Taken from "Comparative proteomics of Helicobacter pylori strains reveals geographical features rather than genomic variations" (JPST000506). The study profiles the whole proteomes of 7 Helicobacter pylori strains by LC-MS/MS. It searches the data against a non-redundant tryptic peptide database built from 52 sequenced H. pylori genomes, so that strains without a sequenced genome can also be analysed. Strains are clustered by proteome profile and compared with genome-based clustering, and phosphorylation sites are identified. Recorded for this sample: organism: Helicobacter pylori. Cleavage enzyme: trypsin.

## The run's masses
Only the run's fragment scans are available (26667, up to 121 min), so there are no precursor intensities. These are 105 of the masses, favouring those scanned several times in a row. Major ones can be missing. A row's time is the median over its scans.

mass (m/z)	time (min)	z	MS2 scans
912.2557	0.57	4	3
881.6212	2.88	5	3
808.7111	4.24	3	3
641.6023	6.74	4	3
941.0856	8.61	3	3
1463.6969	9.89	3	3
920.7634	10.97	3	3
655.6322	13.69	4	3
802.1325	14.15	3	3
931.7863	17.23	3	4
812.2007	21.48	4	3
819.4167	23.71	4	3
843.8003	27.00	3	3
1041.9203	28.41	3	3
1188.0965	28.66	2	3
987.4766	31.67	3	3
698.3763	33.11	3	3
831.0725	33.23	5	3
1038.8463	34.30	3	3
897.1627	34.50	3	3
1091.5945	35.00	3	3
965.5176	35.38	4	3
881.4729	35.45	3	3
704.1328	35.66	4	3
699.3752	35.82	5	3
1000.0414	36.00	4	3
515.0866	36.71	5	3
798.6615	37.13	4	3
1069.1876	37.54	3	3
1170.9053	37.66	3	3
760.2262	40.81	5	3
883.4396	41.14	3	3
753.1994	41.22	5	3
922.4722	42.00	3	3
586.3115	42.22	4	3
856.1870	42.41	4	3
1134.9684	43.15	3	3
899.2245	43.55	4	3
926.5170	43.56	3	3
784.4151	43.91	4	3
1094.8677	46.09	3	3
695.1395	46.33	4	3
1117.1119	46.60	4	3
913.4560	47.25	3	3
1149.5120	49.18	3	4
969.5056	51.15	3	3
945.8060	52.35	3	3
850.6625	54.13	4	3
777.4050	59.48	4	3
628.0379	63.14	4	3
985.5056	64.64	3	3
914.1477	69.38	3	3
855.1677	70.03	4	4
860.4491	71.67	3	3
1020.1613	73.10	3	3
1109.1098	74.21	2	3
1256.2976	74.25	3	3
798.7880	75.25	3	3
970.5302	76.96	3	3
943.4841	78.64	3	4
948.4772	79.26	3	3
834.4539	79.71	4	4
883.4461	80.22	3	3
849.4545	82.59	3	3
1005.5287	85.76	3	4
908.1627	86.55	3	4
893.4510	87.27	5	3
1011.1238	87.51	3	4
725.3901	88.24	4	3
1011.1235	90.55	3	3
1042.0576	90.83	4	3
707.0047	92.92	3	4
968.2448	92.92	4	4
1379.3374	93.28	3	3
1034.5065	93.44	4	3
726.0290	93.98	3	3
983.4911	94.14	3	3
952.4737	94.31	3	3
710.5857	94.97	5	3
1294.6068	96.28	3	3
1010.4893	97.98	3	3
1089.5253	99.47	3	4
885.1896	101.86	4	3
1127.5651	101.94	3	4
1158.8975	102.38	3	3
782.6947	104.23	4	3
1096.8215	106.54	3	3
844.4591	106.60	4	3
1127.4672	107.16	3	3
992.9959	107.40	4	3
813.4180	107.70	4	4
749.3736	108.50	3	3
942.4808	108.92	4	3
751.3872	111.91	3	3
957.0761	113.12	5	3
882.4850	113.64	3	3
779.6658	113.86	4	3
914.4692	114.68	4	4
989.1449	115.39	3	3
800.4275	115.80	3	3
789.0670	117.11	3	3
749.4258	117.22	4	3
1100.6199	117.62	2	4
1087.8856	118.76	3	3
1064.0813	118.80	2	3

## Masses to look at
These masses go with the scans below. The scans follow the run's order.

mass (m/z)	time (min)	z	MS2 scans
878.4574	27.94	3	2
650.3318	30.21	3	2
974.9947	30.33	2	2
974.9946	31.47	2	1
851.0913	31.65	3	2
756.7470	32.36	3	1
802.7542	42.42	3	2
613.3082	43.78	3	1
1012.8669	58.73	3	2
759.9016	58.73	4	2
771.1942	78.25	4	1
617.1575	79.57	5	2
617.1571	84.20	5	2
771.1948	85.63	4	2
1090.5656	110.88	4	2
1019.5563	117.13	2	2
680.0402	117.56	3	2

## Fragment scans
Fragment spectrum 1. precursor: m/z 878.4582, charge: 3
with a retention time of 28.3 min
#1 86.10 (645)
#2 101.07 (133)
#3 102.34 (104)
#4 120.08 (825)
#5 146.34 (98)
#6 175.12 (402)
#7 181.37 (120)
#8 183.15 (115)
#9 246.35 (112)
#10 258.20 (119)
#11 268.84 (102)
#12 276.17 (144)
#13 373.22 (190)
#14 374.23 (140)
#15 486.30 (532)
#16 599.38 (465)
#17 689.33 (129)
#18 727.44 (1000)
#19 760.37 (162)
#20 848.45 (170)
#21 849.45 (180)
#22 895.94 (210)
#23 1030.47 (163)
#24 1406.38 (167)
Assigned peaks: {"175.12": "y1", "848.45": "y8", "258.20": "b1", "373.22": "b2", "486.30": "b3", "599.38": "b4", "727.44": "b5", "86.10": "Imm-L/I", "101.07": "Imm-Q", "849.45": "y8 M+1"}
What it could be:
  [iTRAQ4plex]-LDIIQPLSETC[Carbamidomethyl]EEISSDALTVR (fairly confident, 90%)

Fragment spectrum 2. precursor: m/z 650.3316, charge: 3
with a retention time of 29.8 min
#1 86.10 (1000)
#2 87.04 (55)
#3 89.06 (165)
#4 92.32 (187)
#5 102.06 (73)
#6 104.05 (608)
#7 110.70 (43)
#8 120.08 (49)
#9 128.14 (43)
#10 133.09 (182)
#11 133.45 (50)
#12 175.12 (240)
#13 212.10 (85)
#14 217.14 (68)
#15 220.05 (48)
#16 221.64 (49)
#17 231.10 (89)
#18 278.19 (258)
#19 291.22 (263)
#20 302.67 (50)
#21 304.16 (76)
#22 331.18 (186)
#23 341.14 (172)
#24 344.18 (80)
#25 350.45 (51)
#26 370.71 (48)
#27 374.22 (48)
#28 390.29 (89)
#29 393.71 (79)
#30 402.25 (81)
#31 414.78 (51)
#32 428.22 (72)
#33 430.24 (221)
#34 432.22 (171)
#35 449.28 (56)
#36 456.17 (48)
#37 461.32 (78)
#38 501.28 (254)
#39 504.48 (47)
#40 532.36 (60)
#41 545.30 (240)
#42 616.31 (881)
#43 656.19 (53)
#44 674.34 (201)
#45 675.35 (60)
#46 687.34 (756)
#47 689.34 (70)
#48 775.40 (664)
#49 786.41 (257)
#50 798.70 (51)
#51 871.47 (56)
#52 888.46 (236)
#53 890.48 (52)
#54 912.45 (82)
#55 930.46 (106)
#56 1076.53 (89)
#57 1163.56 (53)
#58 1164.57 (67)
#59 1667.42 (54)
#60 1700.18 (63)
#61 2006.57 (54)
Assigned peaks: {"175.12": "y1", "304.16": "y2", "432.22": "y3", "545.30": "y4", "674.34": "y5", "775.40": "y6", "888.46": "y7", "1076.53": "y9", "1163.56": "y10", "331.18": "b2", "430.24": "b3", "501.28": "b4", "616.31": "b5", "687.34": "b6", "786.41": "b7", "930.46": "b9", "912.45": "b9-H2O", "402.25": "a3", "231.10": "int(TE)", "86.10": "Imm-L/I", "102.06": "Imm-E", "104.05": "Imm-M"}
What it could be:
  [iTRAQ4plex]-GEVADAVSGMLTELQER (confident, 99%)

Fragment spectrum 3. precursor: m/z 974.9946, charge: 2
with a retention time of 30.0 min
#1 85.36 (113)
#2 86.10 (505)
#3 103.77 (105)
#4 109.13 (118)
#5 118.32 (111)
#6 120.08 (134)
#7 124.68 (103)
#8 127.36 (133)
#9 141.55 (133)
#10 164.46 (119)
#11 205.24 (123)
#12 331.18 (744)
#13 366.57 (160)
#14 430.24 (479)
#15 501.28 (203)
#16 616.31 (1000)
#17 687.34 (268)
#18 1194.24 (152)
Same neutral mass as scan 2, in a different charge state and at about the same time. Shared peaks include that scan's b2, b3, b4, b5 and b6.
Assigned peaks: {"331.18": "b2", "430.24": "b3", "501.28": "b4", "616.31": "b5", "687.34": "b6", "86.10": "Imm-L/I"}
What it could be:
  [iTRAQ4plex]-GEVADAVSGMLTELQER (fairly confident, 90%)

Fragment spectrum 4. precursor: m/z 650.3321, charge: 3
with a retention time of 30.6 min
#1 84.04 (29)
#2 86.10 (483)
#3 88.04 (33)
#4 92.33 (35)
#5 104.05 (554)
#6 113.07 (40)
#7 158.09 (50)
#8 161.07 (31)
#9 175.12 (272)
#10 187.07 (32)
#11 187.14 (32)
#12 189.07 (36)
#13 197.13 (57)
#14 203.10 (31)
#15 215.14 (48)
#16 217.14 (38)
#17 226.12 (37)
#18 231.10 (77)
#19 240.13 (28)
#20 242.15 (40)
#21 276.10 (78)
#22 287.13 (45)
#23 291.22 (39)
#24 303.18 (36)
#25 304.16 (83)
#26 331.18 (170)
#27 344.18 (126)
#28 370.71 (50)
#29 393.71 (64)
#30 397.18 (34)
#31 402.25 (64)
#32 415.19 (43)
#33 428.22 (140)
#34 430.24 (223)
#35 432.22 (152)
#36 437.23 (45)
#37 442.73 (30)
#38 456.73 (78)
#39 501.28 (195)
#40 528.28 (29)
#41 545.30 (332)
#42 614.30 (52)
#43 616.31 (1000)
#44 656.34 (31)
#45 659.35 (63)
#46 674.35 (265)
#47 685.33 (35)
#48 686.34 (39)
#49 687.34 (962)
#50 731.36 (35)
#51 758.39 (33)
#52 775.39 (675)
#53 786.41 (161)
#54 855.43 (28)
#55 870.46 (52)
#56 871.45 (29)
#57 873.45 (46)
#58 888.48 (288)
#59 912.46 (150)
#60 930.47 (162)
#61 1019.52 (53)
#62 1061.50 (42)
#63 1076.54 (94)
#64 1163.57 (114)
The same neutral mass as scan 3, in a different charge state. The peaks in common include scan 3's b2, b3, b4, b5 and b6.
Assigned peaks: {"175.12": "y1", "304.16": "y2", "432.22": "y3", "545.30": "y4", "674.35": "y5", "775.39": "y6", "888.48": "y7", "1019.52": "y8", "1076.54": "y9", "1163.57": "y10", "331.18": "b2", "430.24": "b3", "501.28": "b4", "616.31": "b5", "687.34": "b6", "786.41": "b7", "873.45": "b8", "930.47": "b9", "1061.50": "b10", "158.09": "y1-NH3", "287.13": "y2-NH3", "415.19": "y3-NH3", "528.28": "y4-NH3", "656.34": "y5-H2O", "870.46": "y7-H2O", "871.45": "y7-NH3", "855.43": "b8-H2O", "912.46": "b9-H2O", "303.18": "a2", "402.25": "a3", "659.35": "a6", "161.07": "int(GM-CO)", "187.07": "int(AD)", "187.14": "int(LT-CO)", "189.07": "int(GM)", "197.13": "int(LT-H2O)", "203.10": "int(TE-CO)", "215.14": "int(LT)", "231.10": "int(TE)", "242.15": "int(LQ)", "276.10": "int(SGM)", "84.04": "Imm-E-H2O", "86.10": "Imm-L/I", "88.04": "Imm-D", "104.05": "Imm-M"}
What it could be:
  [iTRAQ4plex]-GEVADAVSGMLTELQER (confident, 99%)

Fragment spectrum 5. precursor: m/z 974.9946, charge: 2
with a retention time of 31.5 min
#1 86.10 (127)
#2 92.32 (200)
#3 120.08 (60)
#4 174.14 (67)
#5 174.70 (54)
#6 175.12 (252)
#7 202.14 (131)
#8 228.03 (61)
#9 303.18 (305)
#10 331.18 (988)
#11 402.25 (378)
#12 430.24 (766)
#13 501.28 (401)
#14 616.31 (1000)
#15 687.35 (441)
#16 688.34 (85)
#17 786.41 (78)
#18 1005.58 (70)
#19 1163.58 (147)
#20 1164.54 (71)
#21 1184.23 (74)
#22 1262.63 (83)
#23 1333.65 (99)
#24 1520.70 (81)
Same precursor as scan 3, but 2 min later. Shared peaks include that scan's b2, b3, b4, b5 and b6.
Assigned peaks: {"175.12": "y1", "1163.58": "y10", "1262.63": "y11", "331.18": "b2", "430.24": "b3", "501.28": "b4", "616.31": "b5", "687.35": "b6", "786.41": "b7", "303.18": "a2", "402.25": "a3", "86.10": "Imm-L/I"}
What it could be:
  [iTRAQ4plex]-GEVADAVSGMLTELQER (fairly confident, 90%)

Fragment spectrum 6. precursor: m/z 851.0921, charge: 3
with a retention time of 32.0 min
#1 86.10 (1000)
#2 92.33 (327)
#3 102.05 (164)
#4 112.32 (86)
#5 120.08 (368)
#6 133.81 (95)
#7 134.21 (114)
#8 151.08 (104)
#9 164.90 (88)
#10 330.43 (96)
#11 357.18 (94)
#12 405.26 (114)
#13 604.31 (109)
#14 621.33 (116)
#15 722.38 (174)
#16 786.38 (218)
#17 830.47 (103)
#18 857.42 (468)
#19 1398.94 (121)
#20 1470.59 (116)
Assigned peaks: {"405.26": "y2", "621.33": "y4", "722.38": "y5", "786.38": "b6", "857.42": "b7", "86.10": "Imm-L/I", "102.05": "Imm-E"}
What it could be:
  [iTRAQ4plex]-NNNIDAAIENIENM[Oxidation]LTSENK[iTRAQ4plex] (fairly confident, 90%)

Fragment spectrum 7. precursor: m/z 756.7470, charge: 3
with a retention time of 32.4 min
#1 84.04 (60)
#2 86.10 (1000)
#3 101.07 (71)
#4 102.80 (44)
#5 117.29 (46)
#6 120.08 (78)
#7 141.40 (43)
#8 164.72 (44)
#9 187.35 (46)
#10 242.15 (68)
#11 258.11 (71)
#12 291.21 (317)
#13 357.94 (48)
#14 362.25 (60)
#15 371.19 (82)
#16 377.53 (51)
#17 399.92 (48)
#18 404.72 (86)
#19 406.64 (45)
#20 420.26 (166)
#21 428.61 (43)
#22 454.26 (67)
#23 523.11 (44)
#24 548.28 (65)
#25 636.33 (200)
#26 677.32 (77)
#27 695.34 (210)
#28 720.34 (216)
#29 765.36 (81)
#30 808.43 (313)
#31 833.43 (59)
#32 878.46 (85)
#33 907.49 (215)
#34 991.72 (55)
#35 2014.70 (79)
Assigned peaks: {"291.21": "y1", "420.26": "y2", "636.33": "y4", "765.36": "y5", "878.46": "y6", "548.28": "b4", "695.34": "b5", "808.43": "b6", "907.49": "b7", "677.32": "b5-H2O", "242.15": "int(LQ)", "258.11": "int(QE)", "371.19": "int(LQE)", "84.04": "Imm-E-H2O", "86.10": "Imm-L/I", "101.07": "Imm-Q", "120.08": "Imm-F"}
What it could be:
  [iTRAQ4plex]-QSTSFLVLQEILESEEK[iTRAQ4plex] (confident, 99%)

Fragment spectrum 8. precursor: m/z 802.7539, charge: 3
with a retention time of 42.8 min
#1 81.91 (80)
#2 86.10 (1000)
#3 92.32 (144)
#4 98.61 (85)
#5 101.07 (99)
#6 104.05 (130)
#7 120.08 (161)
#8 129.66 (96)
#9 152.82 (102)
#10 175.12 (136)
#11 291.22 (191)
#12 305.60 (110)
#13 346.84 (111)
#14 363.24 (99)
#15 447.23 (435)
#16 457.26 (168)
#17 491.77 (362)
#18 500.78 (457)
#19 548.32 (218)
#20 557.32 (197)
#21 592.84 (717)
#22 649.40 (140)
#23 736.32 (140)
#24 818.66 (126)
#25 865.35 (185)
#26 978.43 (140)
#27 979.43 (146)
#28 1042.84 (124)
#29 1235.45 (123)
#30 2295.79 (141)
Assigned peaks: {"175.12": "y1", "447.23": "y4", "736.32": "y7", "457.26": "b6++", "500.78": "b7++", "557.32": "b8++", "592.84": "b9++", "491.77": "b7-H2O++", "548.32": "b8-H2O++", "86.10": "Imm-L/I", "101.07": "Imm-Q", "104.05": "Imm-M"}
What it could be:
  [iTRAQ4plex]-REEILQSLALMLESSDGSQR (fairly confident, 90%)

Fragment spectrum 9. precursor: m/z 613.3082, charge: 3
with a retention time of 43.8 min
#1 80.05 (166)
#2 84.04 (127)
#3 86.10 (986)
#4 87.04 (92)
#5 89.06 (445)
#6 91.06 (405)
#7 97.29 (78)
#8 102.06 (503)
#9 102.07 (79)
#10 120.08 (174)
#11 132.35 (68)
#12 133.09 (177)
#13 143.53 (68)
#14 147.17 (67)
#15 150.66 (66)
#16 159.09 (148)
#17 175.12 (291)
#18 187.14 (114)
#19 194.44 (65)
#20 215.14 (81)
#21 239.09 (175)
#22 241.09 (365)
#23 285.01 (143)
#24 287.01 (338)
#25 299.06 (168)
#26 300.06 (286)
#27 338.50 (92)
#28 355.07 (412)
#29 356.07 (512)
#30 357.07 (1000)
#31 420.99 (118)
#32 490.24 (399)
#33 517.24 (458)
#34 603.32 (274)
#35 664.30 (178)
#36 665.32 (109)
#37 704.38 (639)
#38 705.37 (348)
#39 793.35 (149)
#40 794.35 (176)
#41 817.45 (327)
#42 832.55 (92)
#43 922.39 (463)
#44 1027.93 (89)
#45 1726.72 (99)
Assigned peaks: {"175.12": "y1", "490.24": "y3", "603.32": "y4", "704.38": "y5", "817.45": "y6", "517.24": "b3", "664.30": "b4", "793.35": "b5", "922.39": "b6", "84.04": "Imm-E-H2O", "86.10": "Imm-L/I", "102.06": "Imm-E", "120.08": "Imm-F", "159.09": "Imm-W"}
What it could be:
  [iTRAQ4plex]-QEDFEEVITLWER (confident, 99%)

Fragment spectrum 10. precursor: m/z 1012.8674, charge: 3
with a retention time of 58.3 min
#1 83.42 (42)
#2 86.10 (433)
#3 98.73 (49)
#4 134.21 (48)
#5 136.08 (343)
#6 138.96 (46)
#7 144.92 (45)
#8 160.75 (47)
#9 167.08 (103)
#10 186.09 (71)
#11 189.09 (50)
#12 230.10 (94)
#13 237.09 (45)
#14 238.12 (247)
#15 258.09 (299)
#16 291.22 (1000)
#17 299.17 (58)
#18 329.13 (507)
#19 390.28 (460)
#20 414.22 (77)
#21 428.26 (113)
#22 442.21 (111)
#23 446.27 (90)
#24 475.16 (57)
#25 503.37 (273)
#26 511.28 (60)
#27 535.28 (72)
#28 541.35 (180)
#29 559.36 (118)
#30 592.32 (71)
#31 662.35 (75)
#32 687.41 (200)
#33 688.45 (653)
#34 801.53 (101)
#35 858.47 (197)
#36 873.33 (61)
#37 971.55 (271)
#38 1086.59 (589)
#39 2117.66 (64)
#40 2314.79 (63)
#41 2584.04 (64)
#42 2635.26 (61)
Assigned peaks: {"291.22": "y1", "390.28": "y2", "503.37": "y3", "688.45": "y5", "801.53": "y6", "446.27": "b3", "559.36": "b4", "687.41": "b5", "858.47": "b7", "971.55": "b8", "1086.59": "b9", "428.26": "b3-H2O", "541.35": "b4-H2O", "186.09": "int(QG)", "230.10": "int(PC[Carbamidomethyl]-CO)", "258.09": "int(PC[Carbamidomethyl])", "299.17": "int(LQG)", "329.13": "int(PC[Carbamidomethyl]A)", "442.21": "int(PC[Carbamidomethyl]AL)", "475.16": "int(SEEE)", "86.10": "Imm-L/I", "136.08": "Imm-Y"}
What it could be:
  [iTRAQ4plex]-TVTLQGNLDPC[Carbamidomethyl]ALYASEEEIGQLVK[iTRAQ4plex] (fairly confident, 90%)

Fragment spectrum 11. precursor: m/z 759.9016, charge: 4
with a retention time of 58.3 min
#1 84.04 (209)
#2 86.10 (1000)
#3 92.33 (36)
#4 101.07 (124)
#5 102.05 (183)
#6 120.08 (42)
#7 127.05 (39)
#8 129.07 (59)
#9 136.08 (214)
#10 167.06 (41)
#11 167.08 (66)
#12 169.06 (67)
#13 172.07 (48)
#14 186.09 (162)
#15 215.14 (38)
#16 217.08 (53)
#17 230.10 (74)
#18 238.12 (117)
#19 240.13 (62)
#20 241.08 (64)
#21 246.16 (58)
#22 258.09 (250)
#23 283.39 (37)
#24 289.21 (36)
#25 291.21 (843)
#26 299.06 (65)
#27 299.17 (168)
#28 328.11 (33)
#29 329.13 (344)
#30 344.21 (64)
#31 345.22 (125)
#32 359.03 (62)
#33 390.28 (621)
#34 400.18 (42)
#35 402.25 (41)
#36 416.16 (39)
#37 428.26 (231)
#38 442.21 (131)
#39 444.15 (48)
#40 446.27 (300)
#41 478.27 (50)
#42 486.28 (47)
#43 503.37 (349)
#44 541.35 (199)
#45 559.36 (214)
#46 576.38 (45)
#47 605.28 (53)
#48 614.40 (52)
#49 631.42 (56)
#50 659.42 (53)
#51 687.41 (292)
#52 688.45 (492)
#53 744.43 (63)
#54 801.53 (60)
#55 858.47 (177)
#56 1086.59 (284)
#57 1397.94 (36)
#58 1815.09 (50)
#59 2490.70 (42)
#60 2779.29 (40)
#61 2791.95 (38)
The same neutral mass as scan 10, at another charge and at about the same time. Recurring here: that scan's b5, b7, b9, y1, y2, y3, y5 and y6.
Assigned peaks: {"291.21": "y1", "390.28": "y2", "503.37": "y3", "688.45": "y5", "801.53": "y6", "246.16": "b1", "345.22": "b2", "446.27": "b3", "559.36": "b4", "687.41": "b5", "744.43": "b6", "858.47": "b7", "1086.59": "b9", "614.40": "y4-NH3", "428.26": "b3-H2O", "541.35": "b4-H2O", "659.42": "a5", "172.07": "int(GN)", "186.09": "int(QG)", "215.14": "int(TL)", "217.08": "int(SE)", "230.10": "int(PC[Carbamidomethyl]-CO)", "258.09": "int(PC[Carbamidomethyl])", "299.17": "int(LQG)", "329.13": "int(PC[Carbamidomethyl]A)", "400.18": "int(GNLD)", "442.21": "int(PC[Carbamidomethyl]AL)", "444.15": "int(DPC[Carbamidomethyl]A)", "605.28": "int(PC[Carbamidomethyl]ALY)", "84.04": "Imm-E-H2O", "86.10": "Imm-L/I", "101.07": "Imm-Q", "102.05": "Imm-E", "136.08": "Imm-Y"}
What it could be:
  [iTRAQ4plex]-TVTLQGNLDPC[Carbamidomethyl]ALYASEEEIGQLVK[iTRAQ4plex] (confident, 99%)

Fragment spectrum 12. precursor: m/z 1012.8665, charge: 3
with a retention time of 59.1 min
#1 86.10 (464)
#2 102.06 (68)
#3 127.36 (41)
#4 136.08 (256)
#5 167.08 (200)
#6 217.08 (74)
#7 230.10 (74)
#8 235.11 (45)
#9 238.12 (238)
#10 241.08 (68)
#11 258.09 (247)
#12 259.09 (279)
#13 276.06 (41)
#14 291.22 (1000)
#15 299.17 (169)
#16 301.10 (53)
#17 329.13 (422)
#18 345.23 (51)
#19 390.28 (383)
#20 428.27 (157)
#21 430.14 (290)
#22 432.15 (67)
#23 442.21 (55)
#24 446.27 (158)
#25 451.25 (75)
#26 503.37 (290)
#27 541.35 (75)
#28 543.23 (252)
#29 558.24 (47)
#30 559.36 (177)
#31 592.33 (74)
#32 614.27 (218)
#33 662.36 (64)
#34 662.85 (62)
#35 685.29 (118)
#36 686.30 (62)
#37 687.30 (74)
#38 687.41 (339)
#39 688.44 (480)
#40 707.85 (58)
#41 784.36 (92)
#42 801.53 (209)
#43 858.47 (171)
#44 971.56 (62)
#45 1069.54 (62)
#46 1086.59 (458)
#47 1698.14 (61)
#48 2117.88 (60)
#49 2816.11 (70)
The same neutral mass as scan 11, at another charge. Recurring here: scan 11's b5, b7, b9, y1, y2, y3, y5 and y6.
Assigned peaks: {"291.22": "y1", "390.28": "y2", "503.37": "y3", "688.44": "y5", "801.53": "y6", "345.23": "b2", "446.27": "b3", "559.36": "b4", "687.41": "b5", "858.47": "b7", "971.56": "b8", "1086.59": "b9", "428.27": "b3-H2O", "541.35": "b4-H2O", "1069.54": "b9-NH3", "217.08": "int(SE)", "230.10": "int(PC[Carbamidomethyl]-CO)", "235.11": "int(YA)", "241.08": "int(EE-H2O)", "258.09": "int(PC[Carbamidomethyl])", "259.09": "int(EE)", "299.17": "int(LQG)", "329.13": "int(PC[Carbamidomethyl]A)", "442.21": "int(PC[Carbamidomethyl]AL)", "86.10": "Imm-L/I", "102.06": "Imm-E", "136.08": "Imm-Y"}
What it could be:
  [iTRAQ4plex]-TVTLQGNLDPC[Carbamidomethyl]ALYASEEEIGQLVK[iTRAQ4plex] (confident, 99%)

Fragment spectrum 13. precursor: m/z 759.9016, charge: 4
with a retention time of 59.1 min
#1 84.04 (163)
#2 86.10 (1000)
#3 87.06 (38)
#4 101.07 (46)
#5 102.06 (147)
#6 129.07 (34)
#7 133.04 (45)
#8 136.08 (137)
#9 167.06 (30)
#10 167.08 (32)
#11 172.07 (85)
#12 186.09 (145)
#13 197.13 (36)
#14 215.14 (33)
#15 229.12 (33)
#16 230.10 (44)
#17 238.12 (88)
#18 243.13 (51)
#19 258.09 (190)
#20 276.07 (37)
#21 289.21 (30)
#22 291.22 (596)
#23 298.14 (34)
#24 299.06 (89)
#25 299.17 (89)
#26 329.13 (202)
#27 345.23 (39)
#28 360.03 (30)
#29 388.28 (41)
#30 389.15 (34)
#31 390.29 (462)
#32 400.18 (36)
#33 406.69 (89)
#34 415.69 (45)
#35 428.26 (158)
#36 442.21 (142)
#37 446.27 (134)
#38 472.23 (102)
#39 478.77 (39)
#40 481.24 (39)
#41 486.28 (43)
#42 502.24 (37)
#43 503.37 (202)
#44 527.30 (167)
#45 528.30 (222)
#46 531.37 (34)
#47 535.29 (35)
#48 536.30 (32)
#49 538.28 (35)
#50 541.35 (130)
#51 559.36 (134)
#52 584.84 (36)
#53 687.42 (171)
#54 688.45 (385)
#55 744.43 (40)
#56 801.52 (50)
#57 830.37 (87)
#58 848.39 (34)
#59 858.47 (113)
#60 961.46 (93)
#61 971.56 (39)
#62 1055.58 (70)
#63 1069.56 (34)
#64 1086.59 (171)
The same precursor as scan 11. Recurring here: scan 11's b6, b7, b9, y1, y2, y3, y5 and y6.
Assigned peaks: {"291.22": "y1", "390.29": "y2", "503.37": "y3", "688.45": "y5", "801.52": "y6", "345.23": "b2", "446.27": "b3", "559.36": "b4", "687.42": "b5", "744.43": "b6", "858.47": "b7", "971.56": "b8", "1086.59": "b9", "428.26": "b3-H2O", "541.35": "b4-H2O", "1069.56": "b9-NH3", "531.37": "a4", "172.07": "int(GN)", "186.09": "int(QG)", "197.13": "int(TL-H2O)", "215.14": "int(TL)", "229.12": "int(LD)", "230.10": "int(PC[Carbamidomethyl]-CO)", "243.13": "int(EI)", "258.09": "int(PC[Carbamidomethyl])", "299.17": "int(LQG)", "329.13": "int(PC[Carbamidomethyl]A)", "400.18": "int(GNLD)", "442.21": "int(PC[Carbamidomethyl]AL)", "84.04": "Imm-E-H2O", "86.10": "Imm-L/I", "87.06": "Imm-N", "101.07": "Imm-Q", "102.06": "Imm-E", "133.04": "Imm-C(cam)", "136.08": "Imm-Y"}
What it could be:
  [iTRAQ4plex]-TVTLQGNLDPC[Carbamidomethyl]ALYASEEEIGQLVK[iTRAQ4plex] (confident, 99%)

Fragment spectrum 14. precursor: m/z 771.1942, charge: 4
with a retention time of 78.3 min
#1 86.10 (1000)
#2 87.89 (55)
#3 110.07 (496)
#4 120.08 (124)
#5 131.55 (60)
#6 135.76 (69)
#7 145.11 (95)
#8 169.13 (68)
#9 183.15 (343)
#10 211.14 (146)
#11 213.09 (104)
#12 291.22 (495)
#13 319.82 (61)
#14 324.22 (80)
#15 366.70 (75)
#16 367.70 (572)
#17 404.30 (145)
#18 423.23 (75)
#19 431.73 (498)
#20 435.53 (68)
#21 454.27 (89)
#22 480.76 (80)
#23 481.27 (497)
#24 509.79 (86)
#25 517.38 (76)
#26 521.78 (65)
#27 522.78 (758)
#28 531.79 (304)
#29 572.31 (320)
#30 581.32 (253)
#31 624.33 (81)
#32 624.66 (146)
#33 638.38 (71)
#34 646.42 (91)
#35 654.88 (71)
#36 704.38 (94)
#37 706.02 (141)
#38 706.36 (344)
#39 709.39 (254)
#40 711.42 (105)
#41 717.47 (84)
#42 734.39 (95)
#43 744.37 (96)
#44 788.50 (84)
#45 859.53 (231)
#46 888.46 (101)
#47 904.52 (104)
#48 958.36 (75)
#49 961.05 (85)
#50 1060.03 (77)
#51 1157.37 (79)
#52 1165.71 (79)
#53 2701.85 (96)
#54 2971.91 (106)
Assigned peaks: {"291.22": "y1", "404.30": "y2", "517.38": "y3", "646.42": "y4", "717.47": "y5", "788.50": "y6", "859.53": "y7", "904.52": "y17++", "734.39": "b4", "367.70": "b4++", "431.73": "b5++", "481.27": "b6++", "531.79": "b7++", "581.32": "b8++", "522.78": "b7-H2O++", "572.31": "b8-H2O++", "86.10": "Imm-L/I", "110.07": "Imm-H"}
What it could be:
  [iTRAQ4plex]-SK[iTRAQ4plex]DDQVTVIGAGVTLHEALAAAELLK[iTRAQ4plex] (confident, 99%)

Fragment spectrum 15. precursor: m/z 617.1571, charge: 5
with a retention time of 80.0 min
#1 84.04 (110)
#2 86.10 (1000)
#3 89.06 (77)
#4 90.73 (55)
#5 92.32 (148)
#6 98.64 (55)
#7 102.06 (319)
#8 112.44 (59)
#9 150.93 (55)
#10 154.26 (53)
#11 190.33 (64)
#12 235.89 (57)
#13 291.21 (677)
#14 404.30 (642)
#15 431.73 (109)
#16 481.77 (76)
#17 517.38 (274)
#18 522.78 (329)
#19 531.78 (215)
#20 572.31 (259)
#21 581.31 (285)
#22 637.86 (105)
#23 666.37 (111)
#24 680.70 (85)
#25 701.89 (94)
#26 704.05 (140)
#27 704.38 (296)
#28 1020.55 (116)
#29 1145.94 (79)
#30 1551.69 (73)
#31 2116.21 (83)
Same neutral mass as scan 14, in a different charge state, but 2 min later. Recurring here: that scan's b5++, b7++, b8++, y1, y2 and y3.
Assigned peaks: {"291.21": "y1", "404.30": "y2", "517.38": "y3", "431.73": "b5++", "531.78": "b7++", "581.31": "b8++", "637.86": "b9++", "666.37": "b10++", "701.89": "b11++", "704.05": "b18+++", "522.78": "b7-H2O++", "572.31": "b8-H2O++", "84.04": "Imm-E-H2O", "86.10": "Imm-L/I", "102.06": "Imm-E", "704.38": "b18+++ M+1"}
What it could be:
  [iTRAQ4plex]-SK[iTRAQ4plex]DDQVTVIGAGVTLHEALAAAELLK[iTRAQ4plex] (fairly confident, 90%)

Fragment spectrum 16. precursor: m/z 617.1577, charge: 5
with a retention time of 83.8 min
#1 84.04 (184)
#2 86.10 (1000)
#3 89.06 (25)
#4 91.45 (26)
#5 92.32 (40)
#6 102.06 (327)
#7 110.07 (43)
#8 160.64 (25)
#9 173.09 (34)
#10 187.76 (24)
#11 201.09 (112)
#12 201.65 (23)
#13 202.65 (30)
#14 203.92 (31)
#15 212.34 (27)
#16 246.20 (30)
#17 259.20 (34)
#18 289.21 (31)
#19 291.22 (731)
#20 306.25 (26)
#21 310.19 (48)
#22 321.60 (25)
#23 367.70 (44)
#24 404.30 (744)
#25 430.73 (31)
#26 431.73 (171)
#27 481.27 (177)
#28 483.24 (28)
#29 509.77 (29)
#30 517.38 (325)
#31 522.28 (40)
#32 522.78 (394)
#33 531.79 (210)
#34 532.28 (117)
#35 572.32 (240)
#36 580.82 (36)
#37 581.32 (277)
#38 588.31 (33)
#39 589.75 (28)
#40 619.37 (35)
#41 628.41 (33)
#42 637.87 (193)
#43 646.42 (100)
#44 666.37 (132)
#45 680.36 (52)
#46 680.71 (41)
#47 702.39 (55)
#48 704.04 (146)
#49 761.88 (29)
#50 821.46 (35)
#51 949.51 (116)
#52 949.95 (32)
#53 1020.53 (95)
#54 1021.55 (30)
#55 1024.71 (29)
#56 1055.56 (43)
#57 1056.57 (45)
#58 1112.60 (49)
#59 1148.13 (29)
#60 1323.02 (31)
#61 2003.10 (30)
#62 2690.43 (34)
Same precursor as scan 15, but 4 min later. Recurring here: that scan's b7++, b8++, b9++, b10++, b18+++, y1, y2 and y3.
Assigned peaks: {"291.22": "y1", "404.30": "y2", "202.65": "y2++", "517.38": "y3", "259.20": "y3++", "646.42": "y4", "619.37": "b3", "310.19": "b3++", "367.70": "b4++", "431.73": "b5++", "481.27": "b6++", "531.79": "b7++", "581.32": "b8++", "637.87": "b9++", "666.37": "b10++", "680.36": "b17+++", "1055.56": "b18++", "704.04": "b18+++", "628.41": "y4-H2O", "522.78": "b7-H2O++", "572.32": "b8-H2O++", "821.46": "b14-H2O++", "173.09": "int(EA-CO)", "201.09": "int(EA)", "84.04": "Imm-E-H2O", "86.10": "Imm-L/I", "102.06": "Imm-E", "110.07": "Imm-H"}
What it could be:
  [iTRAQ4plex]-SK[iTRAQ4plex]DDQVTVIGAGVTLHEALAAAELLK[iTRAQ4plex] (confident, 99%)

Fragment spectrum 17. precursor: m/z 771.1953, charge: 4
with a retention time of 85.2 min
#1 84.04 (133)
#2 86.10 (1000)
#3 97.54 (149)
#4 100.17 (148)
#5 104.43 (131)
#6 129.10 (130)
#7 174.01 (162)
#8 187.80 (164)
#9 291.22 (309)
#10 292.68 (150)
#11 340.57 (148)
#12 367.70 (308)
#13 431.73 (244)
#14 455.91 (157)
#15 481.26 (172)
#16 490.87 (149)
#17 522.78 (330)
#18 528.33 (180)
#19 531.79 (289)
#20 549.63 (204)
The same neutral mass as scan 16, in a different charge state. The peaks in common include scan 16's b4++, b5++, b6++, b7++ and y1.
Assigned peaks: {"291.22": "y1", "367.70": "b4++", "431.73": "b5++", "481.26": "b6++", "531.79": "b7++", "522.78": "b7-H2O++", "84.04": "Imm-E-H2O", "86.10": "Imm-L/I"}
What it could be:
  [iTRAQ4plex]-SK[iTRAQ4plex]DDQVTVIGAGVTLHEALAAAELLK[iTRAQ4plex] (tentative, 60%)

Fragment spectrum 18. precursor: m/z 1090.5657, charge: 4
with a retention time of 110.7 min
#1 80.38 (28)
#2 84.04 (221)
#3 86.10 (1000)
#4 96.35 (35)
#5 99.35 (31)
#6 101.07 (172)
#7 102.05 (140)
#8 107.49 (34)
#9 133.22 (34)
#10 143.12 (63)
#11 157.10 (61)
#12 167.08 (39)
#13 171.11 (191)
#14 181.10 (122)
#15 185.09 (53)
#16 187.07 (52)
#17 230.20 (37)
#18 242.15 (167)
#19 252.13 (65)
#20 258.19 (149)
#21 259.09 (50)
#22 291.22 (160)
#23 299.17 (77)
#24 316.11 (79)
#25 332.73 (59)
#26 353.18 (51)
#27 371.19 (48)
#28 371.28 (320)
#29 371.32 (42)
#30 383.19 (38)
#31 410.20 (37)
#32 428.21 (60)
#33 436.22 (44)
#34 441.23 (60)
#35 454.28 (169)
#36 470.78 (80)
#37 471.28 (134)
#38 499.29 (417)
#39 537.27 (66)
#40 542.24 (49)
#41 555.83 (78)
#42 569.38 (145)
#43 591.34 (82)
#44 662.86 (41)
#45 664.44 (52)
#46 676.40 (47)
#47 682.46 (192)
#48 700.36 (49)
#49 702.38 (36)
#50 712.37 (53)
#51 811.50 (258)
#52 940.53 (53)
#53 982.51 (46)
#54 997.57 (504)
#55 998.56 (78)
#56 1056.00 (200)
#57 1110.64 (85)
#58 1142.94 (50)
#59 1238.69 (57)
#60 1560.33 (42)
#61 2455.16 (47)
Assigned peaks: none
What it could be: unknown

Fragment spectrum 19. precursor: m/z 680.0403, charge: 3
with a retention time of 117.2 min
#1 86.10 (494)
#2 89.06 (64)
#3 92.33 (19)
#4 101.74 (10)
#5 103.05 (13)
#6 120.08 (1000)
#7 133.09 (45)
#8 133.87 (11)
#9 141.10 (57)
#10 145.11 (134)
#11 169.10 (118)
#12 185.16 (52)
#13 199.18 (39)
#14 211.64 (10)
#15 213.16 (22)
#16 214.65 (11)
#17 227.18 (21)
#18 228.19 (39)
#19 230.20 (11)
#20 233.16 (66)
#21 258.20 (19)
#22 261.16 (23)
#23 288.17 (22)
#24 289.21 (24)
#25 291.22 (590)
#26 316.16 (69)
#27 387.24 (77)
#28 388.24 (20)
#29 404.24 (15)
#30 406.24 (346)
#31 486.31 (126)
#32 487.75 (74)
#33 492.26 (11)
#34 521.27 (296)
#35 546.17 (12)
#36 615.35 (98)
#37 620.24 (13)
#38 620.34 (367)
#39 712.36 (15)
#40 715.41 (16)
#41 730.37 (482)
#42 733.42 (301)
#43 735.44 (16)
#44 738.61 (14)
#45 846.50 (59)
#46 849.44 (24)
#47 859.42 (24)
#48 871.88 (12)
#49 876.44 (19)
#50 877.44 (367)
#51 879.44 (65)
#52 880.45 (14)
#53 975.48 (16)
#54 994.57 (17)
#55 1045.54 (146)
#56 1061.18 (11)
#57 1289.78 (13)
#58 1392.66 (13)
Assigned peaks: {"291.22": "y1", "406.24": "y2", "521.27": "y3", "620.34": "y4", "733.42": "y5", "846.50": "y6", "258.20": "b1", "387.24": "b2", "486.31": "b3", "615.35": "b4", "730.37": "b5", "877.44": "b6", "1045.54": "b8", "388.24": "y2-H2O", "715.41": "y5-H2O", "712.36": "b5-H2O", "230.20": "a1", "141.10": "int(PA-CO)", "169.10": "int(PA)", "185.16": "int(LV-CO)", "199.18": "int(IL-CO)", "213.16": "int(LV)", "227.18": "int(IL)", "233.16": "int(FI-CO)", "261.16": "int(FI)", "316.16": "int(FPA)", "86.10": "Imm-L/I", "120.08": "Imm-F"}
What it could be:
  [iTRAQ4plex]-IEVEDFPAFILVDDK[iTRAQ4plex] (confident, 99%)

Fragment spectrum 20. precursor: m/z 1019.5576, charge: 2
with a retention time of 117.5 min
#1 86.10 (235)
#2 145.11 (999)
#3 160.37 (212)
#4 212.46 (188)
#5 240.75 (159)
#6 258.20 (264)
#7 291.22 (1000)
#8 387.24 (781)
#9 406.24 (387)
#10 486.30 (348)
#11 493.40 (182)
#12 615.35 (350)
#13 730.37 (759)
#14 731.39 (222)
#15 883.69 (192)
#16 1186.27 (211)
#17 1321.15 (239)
The same neutral mass as scan 19, at another charge and at about the same time. The peaks in common include scan 19's b1, b2, b3, b4, b5, y1 and y2.
Assigned peaks: {"291.22": "y1", "406.24": "y2", "258.20": "b1", "387.24": "b2", "486.30": "b3", "615.35": "b4", "730.37": "b5", "86.10": "Imm-L/I"}
What it could be:
  [iTRAQ4plex]-IEVEDFPAFILVDDK[iTRAQ4plex] (confident, 99%)

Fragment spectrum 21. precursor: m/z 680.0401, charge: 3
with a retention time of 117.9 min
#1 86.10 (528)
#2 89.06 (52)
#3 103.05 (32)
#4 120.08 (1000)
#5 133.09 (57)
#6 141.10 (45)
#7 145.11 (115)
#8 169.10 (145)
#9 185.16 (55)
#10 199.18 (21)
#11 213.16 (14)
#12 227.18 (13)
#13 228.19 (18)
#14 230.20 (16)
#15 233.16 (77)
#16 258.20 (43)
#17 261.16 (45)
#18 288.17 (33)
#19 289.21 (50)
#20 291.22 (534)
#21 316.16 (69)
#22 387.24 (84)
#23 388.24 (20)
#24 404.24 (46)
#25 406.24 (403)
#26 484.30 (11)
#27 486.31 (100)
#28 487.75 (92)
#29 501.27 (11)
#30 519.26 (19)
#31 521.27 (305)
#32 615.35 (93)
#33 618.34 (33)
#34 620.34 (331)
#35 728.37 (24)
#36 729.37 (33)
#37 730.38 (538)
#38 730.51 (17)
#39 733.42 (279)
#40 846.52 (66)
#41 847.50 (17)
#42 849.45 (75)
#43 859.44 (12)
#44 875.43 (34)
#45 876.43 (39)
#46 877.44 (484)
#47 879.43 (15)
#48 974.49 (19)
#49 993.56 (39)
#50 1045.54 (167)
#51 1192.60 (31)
Same precursor as scan 19. Recurring here: scan 19's b6, b8, y1, y2, y3, y4, y5 and y6.
Assigned peaks: {"291.22": "y1", "406.24": "y2", "521.27": "y3", "620.34": "y4", "733.42": "y5", "846.52": "y6", "993.56": "y7", "258.20": "b1", "387.24": "b2", "486.31": "b3", "615.35": "b4", "730.38": "b5", "877.44": "b6", "974.49": "b7", "1045.54": "b8", "1192.60": "b9", "388.24": "y2-H2O", "859.44": "b6-H2O", "230.20": "a1", "849.45": "a6", "141.10": "int(PA-CO)", "169.10": "int(PA)", "185.16": "int(LV-CO)", "199.18": "int(IL-CO)", "213.16": "int(LV)", "227.18": "int(IL)", "233.16": "int(FI-CO)", "261.16": "int(FI)", "86.10": "Imm-L/I", "120.08": "Imm-F"}
What it could be:
  [iTRAQ4plex]-IEVEDFPAFILVDDK[iTRAQ4plex] (confident, 99%)

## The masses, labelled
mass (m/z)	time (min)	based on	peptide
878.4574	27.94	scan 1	[iTRAQ4plex]-LDIIQPLSETC[Carbamidomethyl]EEISSDALTVR
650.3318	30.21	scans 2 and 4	[iTRAQ4plex]-GEVADAVSGMLTELQER
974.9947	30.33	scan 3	[iTRAQ4plex]-GEVADAVSGMLTELQER
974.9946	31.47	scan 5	[iTRAQ4plex]-GEVADAVSGMLTELQER
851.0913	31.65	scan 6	[iTRAQ4plex]-NNNIDAAIENIENM[Oxidation]LTSENK[iTRAQ4plex]
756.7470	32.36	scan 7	[iTRAQ4plex]-QSTSFLVLQEILESEEK[iTRAQ4plex]
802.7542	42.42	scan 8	[iTRAQ4plex]-REEILQSLALMLESSDGSQR
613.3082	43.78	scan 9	[iTRAQ4plex]-QEDFEEVITLWER
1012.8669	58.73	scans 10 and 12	[iTRAQ4plex]-TVTLQGNLDPC[Carbamidomethyl]ALYASEEEIGQLVK[iTRAQ4plex]
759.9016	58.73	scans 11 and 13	[iTRAQ4plex]-TVTLQGNLDPC[Carbamidomethyl]ALYASEEEIGQLVK[iTRAQ4plex]
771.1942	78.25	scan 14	[iTRAQ4plex]-SK[iTRAQ4plex]DDQVTVIGAGVTLHEALAAAELLK[iTRAQ4plex]
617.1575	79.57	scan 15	[iTRAQ4plex]-SK[iTRAQ4plex]DDQVTVIGAGVTLHEALAAAELLK[iTRAQ4plex]
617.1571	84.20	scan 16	[iTRAQ4plex]-SK[iTRAQ4plex]DDQVTVIGAGVTLHEALAAAELLK[iTRAQ4plex]
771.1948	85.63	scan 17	[iTRAQ4plex]-SK[iTRAQ4plex]DDQVTVIGAGVTLHEALAAAELLK[iTRAQ4plex] (uncertain)
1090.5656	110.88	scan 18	not assigned
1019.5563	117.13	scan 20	[iTRAQ4plex]-IEVEDFPAFILVDDK[iTRAQ4plex]
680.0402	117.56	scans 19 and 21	[iTRAQ4plex]-IEVEDFPAFILVDDK[iTRAQ4plex]